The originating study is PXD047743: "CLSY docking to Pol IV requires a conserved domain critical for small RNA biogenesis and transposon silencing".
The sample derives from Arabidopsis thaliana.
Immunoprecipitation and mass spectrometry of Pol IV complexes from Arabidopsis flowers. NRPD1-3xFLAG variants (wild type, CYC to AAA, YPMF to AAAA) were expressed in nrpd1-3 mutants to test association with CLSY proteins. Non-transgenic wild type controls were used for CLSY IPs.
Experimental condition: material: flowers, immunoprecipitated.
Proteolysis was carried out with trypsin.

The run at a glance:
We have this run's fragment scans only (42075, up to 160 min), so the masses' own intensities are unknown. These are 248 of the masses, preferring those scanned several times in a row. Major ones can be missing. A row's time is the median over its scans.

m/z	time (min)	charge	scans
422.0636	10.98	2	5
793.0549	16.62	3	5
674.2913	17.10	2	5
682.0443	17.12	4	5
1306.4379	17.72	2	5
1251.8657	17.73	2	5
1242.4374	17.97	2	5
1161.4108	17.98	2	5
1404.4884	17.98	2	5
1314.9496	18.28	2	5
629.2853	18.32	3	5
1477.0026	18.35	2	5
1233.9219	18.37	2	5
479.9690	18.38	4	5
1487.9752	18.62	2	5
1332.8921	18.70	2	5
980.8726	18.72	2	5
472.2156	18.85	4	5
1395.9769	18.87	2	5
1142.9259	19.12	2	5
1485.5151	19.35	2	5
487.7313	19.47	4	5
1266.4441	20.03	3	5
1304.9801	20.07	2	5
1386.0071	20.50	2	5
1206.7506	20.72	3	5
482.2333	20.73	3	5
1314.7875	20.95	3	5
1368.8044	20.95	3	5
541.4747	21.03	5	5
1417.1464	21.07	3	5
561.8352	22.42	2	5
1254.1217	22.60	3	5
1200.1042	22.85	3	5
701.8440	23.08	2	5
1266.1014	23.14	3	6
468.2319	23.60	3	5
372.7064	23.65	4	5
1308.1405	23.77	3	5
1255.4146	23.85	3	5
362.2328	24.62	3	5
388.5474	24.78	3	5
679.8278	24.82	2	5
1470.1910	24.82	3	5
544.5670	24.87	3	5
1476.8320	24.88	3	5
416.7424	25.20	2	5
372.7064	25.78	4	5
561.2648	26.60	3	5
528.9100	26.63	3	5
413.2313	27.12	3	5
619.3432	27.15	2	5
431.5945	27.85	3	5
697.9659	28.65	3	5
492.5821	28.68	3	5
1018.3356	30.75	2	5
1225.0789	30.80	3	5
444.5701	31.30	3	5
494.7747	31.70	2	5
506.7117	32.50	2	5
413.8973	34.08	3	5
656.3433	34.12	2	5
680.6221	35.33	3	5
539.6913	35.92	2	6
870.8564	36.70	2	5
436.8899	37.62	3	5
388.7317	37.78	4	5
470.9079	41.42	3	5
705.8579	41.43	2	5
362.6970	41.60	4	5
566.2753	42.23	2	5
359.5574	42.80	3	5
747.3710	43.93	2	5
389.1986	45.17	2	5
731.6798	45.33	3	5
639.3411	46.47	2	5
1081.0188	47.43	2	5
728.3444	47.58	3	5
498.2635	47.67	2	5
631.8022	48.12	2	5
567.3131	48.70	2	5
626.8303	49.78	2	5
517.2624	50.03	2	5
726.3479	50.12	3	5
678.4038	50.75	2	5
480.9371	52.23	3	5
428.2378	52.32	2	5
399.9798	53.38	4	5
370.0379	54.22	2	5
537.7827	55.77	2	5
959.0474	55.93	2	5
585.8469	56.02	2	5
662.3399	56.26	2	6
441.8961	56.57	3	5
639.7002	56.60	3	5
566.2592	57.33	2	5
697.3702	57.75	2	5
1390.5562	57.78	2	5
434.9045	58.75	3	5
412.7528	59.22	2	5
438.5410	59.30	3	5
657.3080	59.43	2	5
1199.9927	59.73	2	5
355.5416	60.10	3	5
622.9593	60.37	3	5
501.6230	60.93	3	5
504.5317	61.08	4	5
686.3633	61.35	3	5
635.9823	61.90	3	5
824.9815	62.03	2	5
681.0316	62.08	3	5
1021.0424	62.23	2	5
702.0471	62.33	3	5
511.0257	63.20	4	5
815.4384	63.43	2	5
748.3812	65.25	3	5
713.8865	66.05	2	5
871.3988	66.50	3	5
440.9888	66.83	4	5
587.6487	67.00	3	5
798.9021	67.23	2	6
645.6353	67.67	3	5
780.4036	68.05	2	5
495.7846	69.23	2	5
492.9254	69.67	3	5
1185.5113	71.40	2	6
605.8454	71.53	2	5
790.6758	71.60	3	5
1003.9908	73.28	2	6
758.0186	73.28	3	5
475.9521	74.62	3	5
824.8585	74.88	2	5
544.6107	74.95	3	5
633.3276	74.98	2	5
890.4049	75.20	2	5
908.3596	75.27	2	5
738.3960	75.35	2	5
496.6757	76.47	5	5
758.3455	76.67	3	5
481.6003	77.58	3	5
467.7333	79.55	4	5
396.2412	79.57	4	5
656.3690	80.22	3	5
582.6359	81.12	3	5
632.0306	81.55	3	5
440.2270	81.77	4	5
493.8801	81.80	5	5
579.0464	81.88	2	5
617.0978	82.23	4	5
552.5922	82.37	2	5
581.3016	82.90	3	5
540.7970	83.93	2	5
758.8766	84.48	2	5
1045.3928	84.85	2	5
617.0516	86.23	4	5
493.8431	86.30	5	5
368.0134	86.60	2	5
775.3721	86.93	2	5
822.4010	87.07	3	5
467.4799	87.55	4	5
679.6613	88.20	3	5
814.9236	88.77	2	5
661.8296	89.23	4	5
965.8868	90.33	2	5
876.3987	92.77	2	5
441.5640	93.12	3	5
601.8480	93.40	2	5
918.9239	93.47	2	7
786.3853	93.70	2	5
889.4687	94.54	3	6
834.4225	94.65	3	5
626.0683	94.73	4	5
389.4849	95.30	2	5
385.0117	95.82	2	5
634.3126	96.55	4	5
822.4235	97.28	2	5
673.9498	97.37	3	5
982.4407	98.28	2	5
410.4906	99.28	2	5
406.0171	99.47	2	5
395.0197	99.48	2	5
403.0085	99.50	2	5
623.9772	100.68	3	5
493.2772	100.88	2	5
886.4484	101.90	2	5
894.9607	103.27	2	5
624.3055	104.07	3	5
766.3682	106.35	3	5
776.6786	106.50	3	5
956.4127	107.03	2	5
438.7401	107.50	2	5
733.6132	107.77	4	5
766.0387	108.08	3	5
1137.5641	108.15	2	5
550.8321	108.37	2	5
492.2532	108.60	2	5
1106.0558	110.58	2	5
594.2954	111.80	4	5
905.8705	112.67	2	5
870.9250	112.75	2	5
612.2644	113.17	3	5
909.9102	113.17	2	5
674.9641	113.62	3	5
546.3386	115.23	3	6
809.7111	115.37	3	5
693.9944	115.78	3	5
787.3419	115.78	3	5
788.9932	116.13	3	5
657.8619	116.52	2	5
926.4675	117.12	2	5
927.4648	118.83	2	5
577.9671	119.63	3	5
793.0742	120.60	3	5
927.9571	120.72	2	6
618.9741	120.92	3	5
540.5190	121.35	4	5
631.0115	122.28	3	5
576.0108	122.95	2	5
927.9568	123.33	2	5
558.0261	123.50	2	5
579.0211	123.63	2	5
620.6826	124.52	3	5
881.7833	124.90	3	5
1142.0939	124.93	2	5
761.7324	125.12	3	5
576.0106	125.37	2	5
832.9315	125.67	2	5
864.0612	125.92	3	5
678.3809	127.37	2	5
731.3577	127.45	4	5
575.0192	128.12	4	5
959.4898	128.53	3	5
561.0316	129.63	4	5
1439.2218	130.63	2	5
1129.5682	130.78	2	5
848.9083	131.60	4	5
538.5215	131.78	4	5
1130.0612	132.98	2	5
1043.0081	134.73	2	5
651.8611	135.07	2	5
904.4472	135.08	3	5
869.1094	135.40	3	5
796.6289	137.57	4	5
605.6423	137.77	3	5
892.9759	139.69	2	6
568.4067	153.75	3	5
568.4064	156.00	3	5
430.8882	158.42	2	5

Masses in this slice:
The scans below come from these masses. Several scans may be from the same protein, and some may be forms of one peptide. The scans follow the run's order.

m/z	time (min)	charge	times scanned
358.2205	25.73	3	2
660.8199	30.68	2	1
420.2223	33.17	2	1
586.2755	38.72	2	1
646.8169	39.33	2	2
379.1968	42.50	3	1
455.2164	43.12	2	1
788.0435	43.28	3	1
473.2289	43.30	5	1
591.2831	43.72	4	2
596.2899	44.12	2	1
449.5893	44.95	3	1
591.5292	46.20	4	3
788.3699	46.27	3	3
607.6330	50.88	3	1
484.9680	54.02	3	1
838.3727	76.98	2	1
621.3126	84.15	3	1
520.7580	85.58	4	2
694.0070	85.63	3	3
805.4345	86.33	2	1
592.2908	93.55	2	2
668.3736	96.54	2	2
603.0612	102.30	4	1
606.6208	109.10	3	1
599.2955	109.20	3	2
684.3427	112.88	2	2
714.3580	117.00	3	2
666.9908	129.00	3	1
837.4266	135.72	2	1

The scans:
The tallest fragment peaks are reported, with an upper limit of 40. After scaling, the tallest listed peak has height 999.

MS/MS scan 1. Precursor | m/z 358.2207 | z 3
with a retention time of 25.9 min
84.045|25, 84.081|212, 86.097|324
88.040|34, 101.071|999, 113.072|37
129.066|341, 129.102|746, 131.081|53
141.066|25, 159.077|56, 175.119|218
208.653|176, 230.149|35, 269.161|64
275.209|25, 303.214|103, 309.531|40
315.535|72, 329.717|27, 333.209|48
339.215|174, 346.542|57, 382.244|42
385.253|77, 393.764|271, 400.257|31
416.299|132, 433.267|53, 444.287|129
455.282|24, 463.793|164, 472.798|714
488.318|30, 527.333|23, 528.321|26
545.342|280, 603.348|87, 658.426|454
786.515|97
Proposed sequence: KTANLEKLR [99%]
Ion assignments: 84.05 [imm(E-H2O)], 84.08 [imm(K-NH3)], 86.10 [imm(L/I)], 175.12 [y1], 208.65 [y3 2+], 230.15 [b2], 329.72 [y5 2+], 416.30 [y3], 527.33 [y4-H2O], 545.34 [y4], 658.43 [y5]

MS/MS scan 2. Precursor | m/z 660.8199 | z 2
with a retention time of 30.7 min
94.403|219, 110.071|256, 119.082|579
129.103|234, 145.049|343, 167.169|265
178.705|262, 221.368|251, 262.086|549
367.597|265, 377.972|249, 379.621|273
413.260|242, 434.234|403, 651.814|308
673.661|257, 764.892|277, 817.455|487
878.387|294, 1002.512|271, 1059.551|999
Proposed sequence: TC(cam)GGQGQVVASTR [90%]
Ion assignments: 262.09 [b2], 434.23 [y4], 651.81 [prec-H2O 2+], 817.46 [y8], 1059.55 [y11]

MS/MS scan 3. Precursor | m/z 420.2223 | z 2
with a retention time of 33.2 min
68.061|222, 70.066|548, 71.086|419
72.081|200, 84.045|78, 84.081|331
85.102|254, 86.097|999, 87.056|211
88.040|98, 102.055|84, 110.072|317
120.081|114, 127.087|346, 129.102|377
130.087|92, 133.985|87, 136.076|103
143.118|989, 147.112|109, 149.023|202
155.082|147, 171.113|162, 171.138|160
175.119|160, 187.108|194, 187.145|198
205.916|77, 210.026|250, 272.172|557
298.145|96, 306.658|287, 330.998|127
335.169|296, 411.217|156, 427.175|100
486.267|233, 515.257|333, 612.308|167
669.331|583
Proposed sequence: GLGPNEPR [99%]
Ion assignments: 70.07 [imm(P)], 84.05 [imm(E-H2O)], 86.10 [imm(L/I)], 87.06 [imm(N)], 102.06 [imm(E)], 127.09 [int. GP-CO], 143.12 [a2], 155.08 [int. GP], 171.11 [b2], 175.12 [y1], 272.17 [y2], 298.15 [y5-NH3 2+], 306.66 [y5 2+], 335.17 [y6 2+], 411.22 [prec-H2O 2+], 515.26 [y4], 612.31 [y5], 669.33 [y6]

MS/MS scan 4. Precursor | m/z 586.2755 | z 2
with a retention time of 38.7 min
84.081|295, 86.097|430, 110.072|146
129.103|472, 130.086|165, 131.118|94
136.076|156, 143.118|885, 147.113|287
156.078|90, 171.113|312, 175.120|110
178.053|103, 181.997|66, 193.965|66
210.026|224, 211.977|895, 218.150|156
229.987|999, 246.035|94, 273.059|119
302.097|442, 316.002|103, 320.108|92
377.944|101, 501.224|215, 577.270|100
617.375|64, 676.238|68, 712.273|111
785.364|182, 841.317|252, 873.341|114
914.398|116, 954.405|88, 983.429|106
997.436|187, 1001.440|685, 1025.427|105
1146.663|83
Proposed sequence: AVSETSDELAK plus a sodium ion in place of a proton (+21.982 Da), site not determined [90%]
Ion assignments: 84.08 [imm(K-NH3)], 86.10 [imm(L/I)], 129.10 [y1-H2O], 130.09 [y1-NH3], 143.12 [a2], 147.11 [y1], 171.11 [b2], 218.15 [y2], 501.22 [y9 2+], 577.27 [prec-H2O 2+], 712.27 [b7], 785.36 [y7], 841.32 [b8], 914.40 [y8], 954.41 [b9], 983.43 [y9-H2O], 1001.44 [y9], 1025.43 [b10]

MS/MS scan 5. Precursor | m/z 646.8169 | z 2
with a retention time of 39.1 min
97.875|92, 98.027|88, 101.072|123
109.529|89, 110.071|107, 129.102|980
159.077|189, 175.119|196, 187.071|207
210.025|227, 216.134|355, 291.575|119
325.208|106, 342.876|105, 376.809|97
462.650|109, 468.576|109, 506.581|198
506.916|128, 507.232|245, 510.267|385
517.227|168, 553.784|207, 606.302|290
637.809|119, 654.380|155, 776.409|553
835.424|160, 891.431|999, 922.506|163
Proposed sequence: DASKDGLVC(cam)TAR [99%]
Ion assignments: 159.08 [a2], 175.12 [y1], 187.07 [b2], 216.13 [int. SK], 507.23 [y4], 510.27 [y9 2+], 517.23 [b5], 553.78 [y10 2+], 606.30 [y5], 637.81 [prec-H2O 2+], 776.41 [y7], 891.43 [y8]

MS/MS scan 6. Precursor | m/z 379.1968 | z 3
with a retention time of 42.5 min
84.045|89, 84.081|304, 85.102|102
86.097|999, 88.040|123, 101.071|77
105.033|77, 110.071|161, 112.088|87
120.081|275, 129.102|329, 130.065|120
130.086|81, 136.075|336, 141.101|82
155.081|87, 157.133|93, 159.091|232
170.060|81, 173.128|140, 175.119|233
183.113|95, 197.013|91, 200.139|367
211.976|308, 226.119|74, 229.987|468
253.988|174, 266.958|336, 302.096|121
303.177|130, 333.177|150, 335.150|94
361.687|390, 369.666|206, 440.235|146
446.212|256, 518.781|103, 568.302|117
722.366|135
Proposed sequence: NLWGPQHQR [99%]
Ion assignments: 84.05 [imm(Q-NH3)], 86.10 [imm(L/I)], 101.07 [imm(Q)], 110.07 [imm(H)], 112.09 [imm(R-NH3)], 155.08 [int. GP], 159.09 [imm(W)], 175.12 [y1], 200.14 [a2], 226.12 [int. PQ], 303.18 [y2], 333.18 [y5 2+], 361.69 [y6 2+], 440.24 [y3], 446.21 [y7-NH3 2+], 722.37 [y6]

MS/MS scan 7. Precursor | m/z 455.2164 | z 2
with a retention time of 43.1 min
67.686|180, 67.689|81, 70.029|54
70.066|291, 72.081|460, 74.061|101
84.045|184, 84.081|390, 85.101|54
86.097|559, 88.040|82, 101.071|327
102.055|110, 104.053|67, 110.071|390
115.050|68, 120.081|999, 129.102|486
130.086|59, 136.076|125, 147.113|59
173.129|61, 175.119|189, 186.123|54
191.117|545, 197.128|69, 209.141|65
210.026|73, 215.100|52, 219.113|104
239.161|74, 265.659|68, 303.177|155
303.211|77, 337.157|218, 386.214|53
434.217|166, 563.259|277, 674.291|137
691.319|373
Proposed sequence: AFQEMGAR [99%]
Ion assignments: 84.05 [imm(E-H2O)], 101.07 [imm(Q)], 102.06 [imm(E)], 104.05 [imm(M)], 120.08 [imm(F)], 175.12 [y1], 191.12 [a2], 219.11 [b2], 303.18 [y3], 337.16 [y6-H2O 2+], 434.22 [y4], 563.26 [y5], 674.29 [y6-NH3], 691.32 [y6]

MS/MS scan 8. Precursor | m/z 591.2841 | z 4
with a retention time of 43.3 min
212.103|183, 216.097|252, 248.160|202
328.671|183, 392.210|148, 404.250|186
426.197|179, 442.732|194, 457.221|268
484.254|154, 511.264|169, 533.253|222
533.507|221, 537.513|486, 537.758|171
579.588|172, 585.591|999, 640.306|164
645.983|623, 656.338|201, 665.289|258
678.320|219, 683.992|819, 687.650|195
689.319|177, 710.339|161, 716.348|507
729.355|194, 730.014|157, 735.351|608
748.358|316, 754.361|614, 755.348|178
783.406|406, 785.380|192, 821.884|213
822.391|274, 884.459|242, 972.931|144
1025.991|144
Proposed sequence: TGGPNGSIRNEEEHTHGANSGLK [90%]
Ion assignments: 212.10 [int. PN], 216.10 [b3], 392.21 [y8 2+], 404.25 [y4], 442.73 [y9 2+], 511.26 [y10 2+], 533.25 [b11-H2O 2+], 537.51 [y20 4+], 640.31 [y12 2+], 645.98 [y18 3+], 683.99 [y19 3+], 716.35 [y20 3+], 735.35 [y21 3+], 754.36 [y22 3+], 783.41 [y8], 884.46 [y9]

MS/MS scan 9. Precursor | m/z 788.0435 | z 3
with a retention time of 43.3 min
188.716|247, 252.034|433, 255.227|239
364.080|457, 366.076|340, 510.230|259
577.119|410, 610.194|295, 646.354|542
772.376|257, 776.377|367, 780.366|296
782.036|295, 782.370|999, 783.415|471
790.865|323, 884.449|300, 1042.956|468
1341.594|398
Proposed sequence: TGGPNGSIRNEEEHTHGANSGLK [60%]
Ion assignments: 646.35 [y7], 782.04 [prec-H2O 3+], 782.37 [prec-NH3 3+], 783.42 [y8], 884.45 [y9], 1042.96 [b21-H2O 2+], 1341.59 [b13]

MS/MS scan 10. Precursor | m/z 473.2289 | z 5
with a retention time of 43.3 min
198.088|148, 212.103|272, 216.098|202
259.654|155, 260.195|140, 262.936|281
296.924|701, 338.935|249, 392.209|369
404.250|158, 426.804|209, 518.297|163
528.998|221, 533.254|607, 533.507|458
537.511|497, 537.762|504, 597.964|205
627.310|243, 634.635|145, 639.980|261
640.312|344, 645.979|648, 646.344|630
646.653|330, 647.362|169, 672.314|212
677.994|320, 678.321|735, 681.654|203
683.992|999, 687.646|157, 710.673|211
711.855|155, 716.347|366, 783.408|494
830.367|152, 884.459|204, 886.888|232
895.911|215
The same neutral mass as scan 8, at another charge and at about the same time. Shared peaks include that scan's y4, y8, y8 2+, y9, y12 2+, y18 3+, y19 3+ and y20 3+.
Proposed sequence: TGGPNGSIRNEEEHTHGANSGLK [99%]
Ion assignments: 198.09 [b3-H2O], 212.10 [int. PN], 216.10 [b3], 259.65 [y5 2+], 260.20 [y2], 392.21 [y8 2+], 404.25 [y4], 518.30 [y5], 533.25 [b11-H2O 2+], 597.96 [y16 3+], 640.31 [y12 2+], 645.98 [y18 3+], 646.34 [y7], 683.99 [y19 3+], 716.35 [y20 3+], 783.41 [y8], 884.46 [y9]

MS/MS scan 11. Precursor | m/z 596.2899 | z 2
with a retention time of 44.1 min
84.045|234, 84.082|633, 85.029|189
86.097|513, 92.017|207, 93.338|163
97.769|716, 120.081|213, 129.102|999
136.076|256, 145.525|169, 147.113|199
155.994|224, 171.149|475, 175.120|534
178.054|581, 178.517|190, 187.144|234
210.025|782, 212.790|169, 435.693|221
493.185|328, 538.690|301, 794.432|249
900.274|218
Proposed sequence: unassigned

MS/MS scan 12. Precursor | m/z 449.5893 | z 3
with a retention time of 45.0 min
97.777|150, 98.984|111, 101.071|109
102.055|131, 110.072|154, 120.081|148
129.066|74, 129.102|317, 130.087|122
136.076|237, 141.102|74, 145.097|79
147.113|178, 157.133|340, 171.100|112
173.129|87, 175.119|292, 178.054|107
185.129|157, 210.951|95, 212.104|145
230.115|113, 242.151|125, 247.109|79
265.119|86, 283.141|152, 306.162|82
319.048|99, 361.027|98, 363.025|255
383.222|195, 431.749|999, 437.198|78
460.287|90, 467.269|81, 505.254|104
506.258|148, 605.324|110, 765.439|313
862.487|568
Proposed sequence: LAGATAPPAHVVSR [99%]
Ion assignments: 101.07 [int. AG-CO], 110.07 [imm(H)], 129.07 [int. AG], 157.13 [a2], 175.12 [y1], 185.13 [b2], 212.10 [int. GAT-H2O], 230.12 [int. GAT], 242.15 [b3], 383.22 [y7 2+], 431.75 [y8 2+], 460.29 [y4], 467.27 [y9 2+], 765.44 [y7], 862.49 [y8]

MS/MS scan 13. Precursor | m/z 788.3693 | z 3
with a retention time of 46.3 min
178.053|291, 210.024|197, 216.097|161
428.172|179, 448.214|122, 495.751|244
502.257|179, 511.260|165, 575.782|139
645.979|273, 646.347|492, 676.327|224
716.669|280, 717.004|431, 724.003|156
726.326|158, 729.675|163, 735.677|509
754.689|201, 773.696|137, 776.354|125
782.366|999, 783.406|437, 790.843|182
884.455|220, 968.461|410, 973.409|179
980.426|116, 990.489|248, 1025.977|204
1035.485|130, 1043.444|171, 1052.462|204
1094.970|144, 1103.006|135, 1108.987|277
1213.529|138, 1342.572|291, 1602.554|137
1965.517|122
Against scan 10, the neutral mass is about 0.98 Da heavier. Shared peaks include scan 10's b3, y7, y8 and y9. Moved by the same mass, divided by the ion's charge: that scan's y20 3+ to 716.67.
Proposed sequence: TGGPN(deam)GSIRNEEEHTHGANSGLK [99%]
Ion assignments: 216.10 [b3], 428.17 [b5], 502.26 [y10-H2O 2+], 511.26 [y10 2+], 575.78 [y11 2+], 646.35 [y7], 716.67 [y20 3+], 717.00 [y20 3+ isotope], 735.68 [y21 3+], 754.69 [y22 3+], 782.37 [prec-H2O 3+], 783.41 [y8], 790.84 [b15 2+], 884.46 [y9], 968.46 [y18 2+], 980.43 [b19 2+], 1025.98 [y19 2+], 1043.44 [b21-H2O 2+], 1052.46 [b21 2+], 1103.01 [y21 2+], 1108.99 [b22 2+], 1213.53 [b12], 1342.57 [b13]

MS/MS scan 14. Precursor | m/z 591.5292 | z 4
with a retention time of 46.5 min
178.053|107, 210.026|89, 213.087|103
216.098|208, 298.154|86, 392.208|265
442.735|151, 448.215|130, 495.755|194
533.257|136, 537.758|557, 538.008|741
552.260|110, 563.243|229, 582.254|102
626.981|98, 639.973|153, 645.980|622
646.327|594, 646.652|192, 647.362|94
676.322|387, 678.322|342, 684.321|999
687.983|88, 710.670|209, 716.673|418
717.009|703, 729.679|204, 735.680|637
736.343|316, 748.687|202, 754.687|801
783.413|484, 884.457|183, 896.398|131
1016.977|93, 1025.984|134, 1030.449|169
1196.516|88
The same neutral mass as scan 13, in a different charge state and at about the same time. The peaks in common include that scan's b3, y8, y9, y19 2+, y20 3+, y21 3+ and y22 3+.
Proposed sequence: TGGPN(deam)GSIRNEEEHTHGANSGLK [75%]; or TGGPNGSIRN(deam)EEEHTHGANSGLK [10%]
These differ only in where the modification sits.
Ion assignments (first sequence): 213.09 [int. PN(deam)], 216.10 [b3], 392.21 [y8 2+], 442.74 [y9 2+], 537.76 [y20 4+], 538.01 [y20 4+ isotope], 645.98 [y18 3+], 684.32 [y19 3+], 716.67 [y20 3+], 717.01 [y20 3+ isotope], 735.68 [y21 3+], 754.69 [y22 3+], 783.41 [y8], 884.46 [y9], 1016.98 [y19-H2O 2+], 1025.98 [y19 2+], 1196.52 [b12-NH3]

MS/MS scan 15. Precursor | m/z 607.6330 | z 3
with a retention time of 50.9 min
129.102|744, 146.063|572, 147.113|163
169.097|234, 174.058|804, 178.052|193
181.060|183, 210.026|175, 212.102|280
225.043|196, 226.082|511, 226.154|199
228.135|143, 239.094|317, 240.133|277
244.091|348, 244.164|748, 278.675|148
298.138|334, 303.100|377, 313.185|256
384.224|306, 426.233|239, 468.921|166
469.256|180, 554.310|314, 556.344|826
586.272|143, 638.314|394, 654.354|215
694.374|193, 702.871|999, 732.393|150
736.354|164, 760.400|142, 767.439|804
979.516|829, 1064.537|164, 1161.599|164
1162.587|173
Proposed sequence: (ac)-MENPAEKPDPNPSKPK [99%]
Ion assignments: 129.10 [y1-H2O], 146.06 [a1], 147.11 [y1], 169.10 [int. PA], 174.06 [b1], 212.10 [int. NP], 226.08 [int. EN-H2O], 226.15 [y2-H2O], 244.09 [int. EN], 244.16 [y2], 278.68 [y5 2+], 298.14 [int. PAE], 303.10 [b2], 313.19 [int. PSK], 384.22 [y7 2+], 426.23 [int. PAEK], 468.92 [y13 3+], 469.26 [y13 3+ isotope], 554.31 [y10 2+], 556.34 [y5], 638.31 [int. PAEKPD], 654.35 [y12 2+], 702.87 [y13 2+], 767.44 [y7], 979.52 [y9]

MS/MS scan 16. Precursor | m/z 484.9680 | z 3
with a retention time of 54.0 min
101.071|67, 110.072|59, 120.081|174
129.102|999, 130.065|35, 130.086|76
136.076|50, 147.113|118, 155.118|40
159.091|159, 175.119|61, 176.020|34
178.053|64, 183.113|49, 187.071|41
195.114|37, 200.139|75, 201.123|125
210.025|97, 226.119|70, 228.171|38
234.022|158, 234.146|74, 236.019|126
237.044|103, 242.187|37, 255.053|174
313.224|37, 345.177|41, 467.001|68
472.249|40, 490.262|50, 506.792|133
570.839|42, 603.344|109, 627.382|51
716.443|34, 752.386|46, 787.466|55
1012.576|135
Proposed sequence: AKIKPQALLQQSK [99%]
Ion assignments: 101.07 [imm(Q)], 129.10 [y1-H2O], 130.09 [y1-NH3], 147.11 [y1], 183.11 [b2-NH3], 200.14 [b2], 234.15 [y2], 313.22 [b3], 345.18 [y3-NH3], 472.25 [y4-H2O], 490.26 [y4], 506.79 [y9 2+], 570.84 [y10 2+], 603.34 [y5], 627.38 [y11 2+], 787.47 [y7], 1012.58 [y9]

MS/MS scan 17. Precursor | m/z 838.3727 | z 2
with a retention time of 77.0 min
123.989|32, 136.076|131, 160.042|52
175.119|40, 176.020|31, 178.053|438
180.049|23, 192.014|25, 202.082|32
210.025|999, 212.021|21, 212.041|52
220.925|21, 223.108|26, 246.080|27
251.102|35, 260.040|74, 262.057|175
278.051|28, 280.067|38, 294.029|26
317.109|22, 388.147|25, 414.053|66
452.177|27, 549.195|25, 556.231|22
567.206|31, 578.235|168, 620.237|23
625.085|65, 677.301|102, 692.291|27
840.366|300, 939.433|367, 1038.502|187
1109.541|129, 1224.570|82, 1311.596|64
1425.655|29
Proposed sequence: YSNSDAVVYVGC(cam)GER [99%]
Ion assignments: 136.08 [imm(Y)], 175.12 [y1], 202.08 [int. SN], 223.11 [a2], 251.10 [b2], 317.11 [int. NSD], 388.15 [int. NSDA], 452.18 [b4], 549.20 [b5-H2O], 567.21 [b5], 578.24 [y5], 620.24 [b6-H2O], 677.30 [y6], 840.37 [y7], 939.43 [y8], 1038.50 [y9], 1109.54 [y10], 1224.57 [y11], 1311.60 [y12]

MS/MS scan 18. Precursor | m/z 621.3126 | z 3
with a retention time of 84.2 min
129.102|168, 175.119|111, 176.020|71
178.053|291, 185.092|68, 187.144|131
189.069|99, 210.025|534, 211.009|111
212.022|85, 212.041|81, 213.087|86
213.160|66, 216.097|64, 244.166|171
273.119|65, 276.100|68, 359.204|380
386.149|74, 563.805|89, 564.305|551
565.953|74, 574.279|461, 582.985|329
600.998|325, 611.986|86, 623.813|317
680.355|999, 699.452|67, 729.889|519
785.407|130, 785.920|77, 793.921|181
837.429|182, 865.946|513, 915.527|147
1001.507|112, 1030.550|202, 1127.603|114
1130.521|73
Proposed sequence: MGSQVLVPFRGSEDSPR [99%]
Ion assignments: 175.12 [y1], 185.09 [int. SP], 189.07 [b2], 213.16 [int. VL], 216.10 [int. SQ], 273.12 [int. GSQ], 276.10 [b3], 359.20 [y3], 386.15 [b4-H2O], 574.28 [y10 2+], 623.81 [y11 2+], 680.36 [y12 2+], 729.89 [y13 2+], 785.41 [y14-NH3 2+], 793.92 [y14 2+], 837.43 [y15 2+], 865.95 [y16 2+], 1130.52 [y10-NH3]

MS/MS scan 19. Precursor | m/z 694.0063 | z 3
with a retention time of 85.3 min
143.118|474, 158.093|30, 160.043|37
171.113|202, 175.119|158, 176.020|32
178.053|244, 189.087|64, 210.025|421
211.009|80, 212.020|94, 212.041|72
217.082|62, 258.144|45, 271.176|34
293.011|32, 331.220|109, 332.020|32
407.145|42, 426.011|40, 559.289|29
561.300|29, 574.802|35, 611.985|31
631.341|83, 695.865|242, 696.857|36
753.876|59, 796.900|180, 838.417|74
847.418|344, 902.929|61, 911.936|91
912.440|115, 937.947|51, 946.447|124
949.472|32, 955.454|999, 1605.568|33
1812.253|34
Proposed sequence: AVSETSDELAKWYGPDRR [99%]
Ion assignments: 143.12 [a2], 158.09 [y1-NH3], 171.11 [b2], 175.12 [y1], 189.09 [int. TS], 217.08 [int. SE], 258.14 [b3], 331.22 [y2], 574.80 [y9 2+], 631.34 [y10 2+], 695.87 [y11 2+], 796.90 [y13 2+], 838.42 [y14-H2O 2+], 847.42 [y14 2+], 902.93 [y15-H2O 2+], 911.94 [y15 2+], 912.44 [y15 2+ isotope], 946.45 [y16-H2O 2+], 949.47 [y7], 955.45 [y16 2+]

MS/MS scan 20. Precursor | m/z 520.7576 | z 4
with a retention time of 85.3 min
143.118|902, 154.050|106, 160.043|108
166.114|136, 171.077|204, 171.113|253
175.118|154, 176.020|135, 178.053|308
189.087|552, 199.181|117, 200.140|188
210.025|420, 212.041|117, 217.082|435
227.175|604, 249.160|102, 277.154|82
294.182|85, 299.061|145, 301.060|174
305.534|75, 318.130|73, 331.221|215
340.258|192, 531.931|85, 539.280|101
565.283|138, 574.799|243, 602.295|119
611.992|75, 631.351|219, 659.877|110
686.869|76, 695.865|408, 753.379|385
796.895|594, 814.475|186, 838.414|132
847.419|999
The same neutral mass as scan 19, in a different charge state and at about the same time. The peaks in common include scan 19's b2, y1, y2, y9 2+, y10 2+, y11 2+, y13 2+ and y14 2+.
Proposed sequence: AVSETSDELAKWYGPDRR [99%]
Ion assignments: 143.12 [a2], 166.11 [y2 2+], 171.08 [int. TS-H2O], 171.11 [b2], 175.12 [y1], 189.09 [int. TS], 200.14 [int. AK], 217.08 [int. SE], 318.13 [int. SET], 331.22 [y2], 539.28 [y8 2+], 565.28 [y14 3+], 574.80 [y9 2+], 631.35 [y10 2+], 686.87 [y11-H2O 2+], 695.87 [y11 2+], 753.38 [y12 2+], 796.90 [y13 2+], 838.41 [y14-H2O 2+], 847.42 [y14 2+]

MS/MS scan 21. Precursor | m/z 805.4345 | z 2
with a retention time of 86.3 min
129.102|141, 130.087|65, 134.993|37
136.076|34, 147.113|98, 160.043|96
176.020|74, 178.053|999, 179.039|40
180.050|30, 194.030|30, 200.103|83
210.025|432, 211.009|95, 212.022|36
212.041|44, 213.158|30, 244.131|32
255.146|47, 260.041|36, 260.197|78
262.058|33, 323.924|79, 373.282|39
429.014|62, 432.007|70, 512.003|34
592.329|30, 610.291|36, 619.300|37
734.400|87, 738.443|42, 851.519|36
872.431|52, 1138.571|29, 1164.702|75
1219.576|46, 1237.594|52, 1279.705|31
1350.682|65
Proposed sequence: AAGMDGQKITYTLIK [99%]
Ion assignments: 129.10 [y1-H2O], 130.09 [y1-NH3], 136.08 [imm(Y)], 147.11 [y1], 200.10 [b3], 260.20 [y2], 373.28 [y3], 610.29 [b12-H2O 2+], 619.30 [b12 2+], 734.40 [y13 2+], 738.44 [y6], 851.52 [y7], 872.43 [b9], 1164.70 [y10], 1219.58 [b12-H2O], 1237.59 [b12], 1350.68 [b13]

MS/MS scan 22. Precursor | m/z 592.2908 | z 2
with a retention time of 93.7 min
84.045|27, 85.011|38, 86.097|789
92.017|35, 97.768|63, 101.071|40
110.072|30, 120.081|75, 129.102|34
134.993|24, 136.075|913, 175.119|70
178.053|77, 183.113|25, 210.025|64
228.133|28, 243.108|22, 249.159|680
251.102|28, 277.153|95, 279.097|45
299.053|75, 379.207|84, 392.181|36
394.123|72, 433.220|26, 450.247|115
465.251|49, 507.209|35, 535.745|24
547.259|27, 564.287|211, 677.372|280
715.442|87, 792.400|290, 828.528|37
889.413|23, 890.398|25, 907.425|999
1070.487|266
Proposed sequence: LYDDLNAGFR [99%]
Ion assignments: 86.10 [imm(L/I)], 120.08 [imm(F)], 136.08 [imm(Y)], 175.12 [y1], 228.13 [int. LN], 243.11 [int. NAG], 249.16 [a2], 251.10 [int. YD-CO], 277.15 [b2], 279.10 [int. YD], 379.21 [y3], 392.18 [b3], 394.12 [int. YDD], 433.22 [y4-NH3], 450.25 [y4], 507.21 [b4], 535.75 [y9 2+], 547.26 [y5-NH3], 564.29 [y5], 677.37 [y6], 792.40 [y7], 889.41 [y8-H2O], 890.40 [y8-NH3], 907.43 [y8], 1070.49 [y9]

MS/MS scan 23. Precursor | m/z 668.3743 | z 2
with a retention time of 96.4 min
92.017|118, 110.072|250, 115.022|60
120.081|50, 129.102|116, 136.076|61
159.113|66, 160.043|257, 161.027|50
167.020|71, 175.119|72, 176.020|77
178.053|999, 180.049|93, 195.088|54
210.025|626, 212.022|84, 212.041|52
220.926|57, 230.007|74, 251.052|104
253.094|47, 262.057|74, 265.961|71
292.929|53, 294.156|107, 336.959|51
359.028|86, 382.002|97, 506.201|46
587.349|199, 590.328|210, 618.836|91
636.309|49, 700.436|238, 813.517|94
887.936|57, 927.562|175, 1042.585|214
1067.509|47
Proposed sequence: VGHDNLIGEIIR [99%]
Ion assignments: 110.07 [imm(H)], 129.10 [a2], 175.12 [y1], 294.16 [b3], 506.20 [b5-NH3], 587.35 [y5], 590.33 [y10 2+], 618.84 [y11 2+], 636.31 [b6], 700.44 [y6], 813.52 [y7], 927.56 [y8], 1042.59 [y9]

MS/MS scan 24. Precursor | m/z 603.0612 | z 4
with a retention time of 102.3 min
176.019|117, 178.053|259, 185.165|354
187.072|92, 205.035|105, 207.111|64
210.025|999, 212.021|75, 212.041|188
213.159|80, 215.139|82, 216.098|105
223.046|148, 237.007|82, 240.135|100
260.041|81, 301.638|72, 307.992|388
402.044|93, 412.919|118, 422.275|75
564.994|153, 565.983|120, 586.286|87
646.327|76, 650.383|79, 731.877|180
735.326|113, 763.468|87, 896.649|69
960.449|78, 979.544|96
Proposed sequence: LVSQKFEDPAEGEDTLVEKFK [90%]
Ion assignments: 185.17 [a2], 213.16 [b2], 422.28 [y3], 650.38 [y5], 731.88 [y13 2+], 763.47 [y6], 979.54 [y8]

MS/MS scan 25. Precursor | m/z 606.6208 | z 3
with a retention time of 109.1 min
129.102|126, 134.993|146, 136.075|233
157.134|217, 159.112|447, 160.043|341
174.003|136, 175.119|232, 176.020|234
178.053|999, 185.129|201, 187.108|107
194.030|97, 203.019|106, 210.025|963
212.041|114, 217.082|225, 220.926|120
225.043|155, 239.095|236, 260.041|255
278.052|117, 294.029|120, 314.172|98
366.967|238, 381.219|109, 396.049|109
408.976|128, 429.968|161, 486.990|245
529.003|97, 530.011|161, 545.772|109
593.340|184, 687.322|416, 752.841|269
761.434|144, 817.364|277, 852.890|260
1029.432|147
Proposed sequence: LAEMPADSGYPAYLAAR + a sodium ion in place of a proton (+21.982 Da) (site open) [40%]
Ion assignments: 136.08 [imm(Y)], 157.13 [a2], 175.12 [y1], 185.13 [b2], 314.17 [b3], 381.22 [y7 2+], 593.34 [y5], 687.32 [y13 2+], 752.84 [y14 2+], 761.43 [y7], 817.36 [y15 2+], 852.89 [y16 2+]

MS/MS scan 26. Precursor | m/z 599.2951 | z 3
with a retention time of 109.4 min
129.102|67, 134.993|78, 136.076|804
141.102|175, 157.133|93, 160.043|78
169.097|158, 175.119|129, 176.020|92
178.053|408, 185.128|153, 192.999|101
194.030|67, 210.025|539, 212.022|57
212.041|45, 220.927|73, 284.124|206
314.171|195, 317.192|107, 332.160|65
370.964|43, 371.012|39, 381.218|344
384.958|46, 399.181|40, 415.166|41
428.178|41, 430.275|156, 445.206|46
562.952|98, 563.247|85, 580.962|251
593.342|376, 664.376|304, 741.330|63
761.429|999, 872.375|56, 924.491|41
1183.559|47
Proposed sequence: LAEMPADSGYPAYLAAR [99%]
Ion assignments: 136.08 [imm(Y)], 141.10 [int. PA-CO], 157.13 [a2], 169.10 [int. PA], 175.12 [y1], 185.13 [b2], 284.12 [int. PAD], 314.17 [b3], 317.19 [y3], 332.16 [int. YPA], 381.22 [y7 2+], 415.17 [int. MPAD], 428.18 [int. PADSG], 430.28 [y4], 445.21 [b4], 593.34 [y5], 664.38 [y6], 761.43 [y7], 872.38 [b9], 924.49 [y8], 1183.56 [y11]

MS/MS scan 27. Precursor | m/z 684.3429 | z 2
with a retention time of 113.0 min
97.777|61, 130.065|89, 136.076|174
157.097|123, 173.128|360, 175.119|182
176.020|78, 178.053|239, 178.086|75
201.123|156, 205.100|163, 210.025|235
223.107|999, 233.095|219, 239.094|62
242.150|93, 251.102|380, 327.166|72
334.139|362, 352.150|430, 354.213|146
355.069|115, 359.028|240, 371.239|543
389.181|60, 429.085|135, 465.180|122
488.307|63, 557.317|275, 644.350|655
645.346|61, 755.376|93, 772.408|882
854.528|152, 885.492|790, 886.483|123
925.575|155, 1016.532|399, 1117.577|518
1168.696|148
Proposed sequence: SYTMLQSWPVR [99%]
Ion assignments: 136.08 [imm(Y)], 175.12 [y1], 205.10 [int. TM-CO], 223.11 [a2], 233.10 [int. TM], 242.15 [int. LQ], 251.10 [b2], 334.14 [b3-H2O], 352.15 [b3], 354.21 [y3-NH3], 371.24 [y3], 465.18 [b4-H2O], 557.32 [y4], 644.35 [y5], 755.38 [y6-NH3], 772.41 [y6], 885.49 [y7], 1016.53 [y8], 1117.58 [y9]
Probable co-eluting peptide: TVSGVAGPLVILDK, charge 2, m/z 684.91; its peaks: 201.12 [b2], 488.31 [y4], 854.53 [y8], 925.58 [y9], 1168.70 [y12]

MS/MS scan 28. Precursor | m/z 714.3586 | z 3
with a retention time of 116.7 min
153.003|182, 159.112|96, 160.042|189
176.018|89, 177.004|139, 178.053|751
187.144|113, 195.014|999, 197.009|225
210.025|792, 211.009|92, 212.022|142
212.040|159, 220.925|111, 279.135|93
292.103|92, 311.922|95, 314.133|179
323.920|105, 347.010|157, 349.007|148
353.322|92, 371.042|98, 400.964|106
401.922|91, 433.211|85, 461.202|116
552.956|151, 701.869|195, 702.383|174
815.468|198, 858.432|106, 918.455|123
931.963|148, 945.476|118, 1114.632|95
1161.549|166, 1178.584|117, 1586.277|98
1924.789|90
Proposed sequence: KGGPNFGSTVSEKIPTDFYP [90%]
Ion assignments: 279.14 [y2], 701.87 [b14 2+], 858.43 [b17 2+], 931.96 [b18 2+], 945.48 [b10], 1161.55 [b12]

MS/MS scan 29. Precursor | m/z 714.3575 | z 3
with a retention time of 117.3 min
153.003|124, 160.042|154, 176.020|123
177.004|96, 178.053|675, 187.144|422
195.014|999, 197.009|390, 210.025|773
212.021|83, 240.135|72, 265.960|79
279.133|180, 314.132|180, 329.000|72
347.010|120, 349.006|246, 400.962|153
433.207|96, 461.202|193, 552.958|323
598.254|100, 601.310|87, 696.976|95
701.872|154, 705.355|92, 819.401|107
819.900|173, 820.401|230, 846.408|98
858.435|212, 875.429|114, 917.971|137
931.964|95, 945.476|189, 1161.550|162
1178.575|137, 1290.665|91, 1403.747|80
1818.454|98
Same precursor as scan 28. Shared peaks include scan 28's b10, b12, b14 2+, b17 2+, b18 2+ and y2.
Proposed sequence: KGGPNFGSTVSEKIPTDFYP [90%]
Ion assignments: 279.13 [y2], 601.31 [b6], 701.87 [b14 2+], 846.41 [b9], 858.44 [b17 2+], 931.96 [b18 2+], 945.48 [b10], 1161.55 [b12], 1178.58 [y10-H2O]

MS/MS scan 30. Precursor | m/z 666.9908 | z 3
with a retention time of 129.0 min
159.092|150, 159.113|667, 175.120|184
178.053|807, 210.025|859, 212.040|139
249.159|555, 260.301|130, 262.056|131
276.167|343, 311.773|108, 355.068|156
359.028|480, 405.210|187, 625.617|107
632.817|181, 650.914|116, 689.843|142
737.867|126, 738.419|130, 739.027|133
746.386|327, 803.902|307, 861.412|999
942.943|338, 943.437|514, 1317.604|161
Proposed sequence: LYDDLNAGFRALEDETR via the M+1 peak [99%]
Ion assignments: 175.12 [y1], 249.16 [a2], 276.17 [y2], 405.21 [y3], 632.82 [y11 2+], 689.84 [y12 2+], 737.87 [y13-NH3 2+], 746.39 [y13 2+], 803.90 [y14 2+], 861.41 [y15 2+], 942.94 [y16 2+], 943.44 [y16 2+ isotope]

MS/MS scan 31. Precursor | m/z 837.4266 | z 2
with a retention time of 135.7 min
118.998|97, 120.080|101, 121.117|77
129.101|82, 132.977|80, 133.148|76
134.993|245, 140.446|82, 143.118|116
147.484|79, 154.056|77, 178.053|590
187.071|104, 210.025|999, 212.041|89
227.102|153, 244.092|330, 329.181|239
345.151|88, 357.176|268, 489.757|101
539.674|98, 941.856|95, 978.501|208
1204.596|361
Proposed sequence: DAGILPEPEVDLFMK [90%]
Ion assignments: 120.08 [imm(F)], 129.10 [y1-H2O], 187.07 [b2], 244.09 [b3], 329.18 [a4], 357.18 [b4], 489.76 [y8 2+], 978.50 [y8], 1204.60 [y10]

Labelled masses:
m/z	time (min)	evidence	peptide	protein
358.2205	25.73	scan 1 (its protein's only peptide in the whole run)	KTANLEKLR	hypothetical protein (A0A7G2F229) (rests on one peptide)
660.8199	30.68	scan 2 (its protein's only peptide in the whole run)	TC(cam)GGQGQVVASTR	Uncharacterized protein (A0A5S9Y0X2) (rests on one peptide)
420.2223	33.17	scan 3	GLGPNEPR	Outer membrane OMP85 family protein (A0A5S9Y1Z2)
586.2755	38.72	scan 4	AVSETSDELAK + a sodium ion in place of a proton (+21.982 Da) (site open)	LHCB5
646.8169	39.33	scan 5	DASKDGLVC(cam)TAR	DIM
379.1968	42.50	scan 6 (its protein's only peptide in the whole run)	NLWGPQHQR	XTH32 (rests on one peptide)
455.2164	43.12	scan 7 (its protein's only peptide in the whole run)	AFQEMGAR	FTSHI5 (rests on one peptide)
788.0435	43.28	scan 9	TGGPNGSIRNEEEHTHGANSGLK (uncertain)	APX3, if the peptide is right
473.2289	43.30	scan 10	TGGPNGSIRNEEEHTHGANSGLK	APX3
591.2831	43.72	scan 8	TGGPNGSIRNEEEHTHGANSGLK	APX3
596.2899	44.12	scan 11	unknown	-
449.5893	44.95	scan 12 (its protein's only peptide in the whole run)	LAGATAPPAHVVSR	NAT3 (rests on one peptide)
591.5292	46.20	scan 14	TGGPN(deam)GSIRNEEEHTHGANSGLK (site uncertain)	APX3
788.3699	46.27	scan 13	TGGPN(deam)GSIRNEEEHTHGANSGLK	APX3
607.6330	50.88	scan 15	(ac)-MENPAEKPDPNPSKPK	Outer membrane OMP85 family protein (A0A5S9Y1Z2)
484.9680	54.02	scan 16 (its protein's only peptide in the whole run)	AKIKPQALLQQSK	CYP21-3 (rests on one peptide)
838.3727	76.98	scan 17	YSNSDAVVYVGC(cam)GER	VHA-A
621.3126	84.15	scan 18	MGSQVLVPFRGSEDSPR	At2g20360
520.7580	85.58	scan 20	AVSETSDELAKWYGPDRR	LHCB5
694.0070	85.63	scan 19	AVSETSDELAKWYGPDRR	LHCB5
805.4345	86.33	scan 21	AAGMDGQKITYTLIK	VHA-A
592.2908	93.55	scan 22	LYDDLNAGFR	VHA-A
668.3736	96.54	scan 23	VGHDNLIGEIIR	VHA-A
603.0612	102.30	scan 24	LVSQKFEDPAEGEDTLVEKFK	VHA-A
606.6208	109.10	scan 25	LAEMPADSGYPAYLAAR with a sodium ion in place of a proton (+21.982 Da); the site is not settled (only a guess)	VHA-A, if the peptide is right
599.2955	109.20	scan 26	LAEMPADSGYPAYLAAR	VHA-A
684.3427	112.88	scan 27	SYTMLQSWPVR	VHA-A
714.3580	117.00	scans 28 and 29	KGGPNFGSTVSEKIPTDFYP	At2g20360
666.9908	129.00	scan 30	LYDDLNAGFRALEDETR via the M+1 peak	VHA-A
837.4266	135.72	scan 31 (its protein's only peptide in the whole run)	DAGILPEPEVDLFMK	ABCG29 (rests on one peptide)

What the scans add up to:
- Scans 3 and 15: 2 peptides of Outer membrane OMP85 family protein (C24_LOCUS21258, A0A5S9Y1Z2). These scans cover residues 1-16 and 398-405 of its 524 residues.
- Scans 4, 19 and 20: 2 peptides of Chlorophyll a-b binding protein CP26, chloroplastic (LHCB5, Q9XF89). These scans cover residues 51-68 of its 280 residues.
- Scans 17, 21, 22, 23, 24, 26, 27 and 30: 8 peptides of V-type proton ATPase catalytic subunit A (VHA-A, O23654). These scans cover residues 48-59, 204-214, 268-282, 368-384, 561-575, 585-605 and 607-623 of its 623 residues. Scan 25 may belong here too.
- Scans 18, 28 and 29: 2 peptides of NADH dehydrogenase [ubiquinone] 1 alpha subcomplex subunit 9, mitochondrial (At2g20360, Q9SK66). These scans cover residues 91-107 and 383-402 of its 402 residues.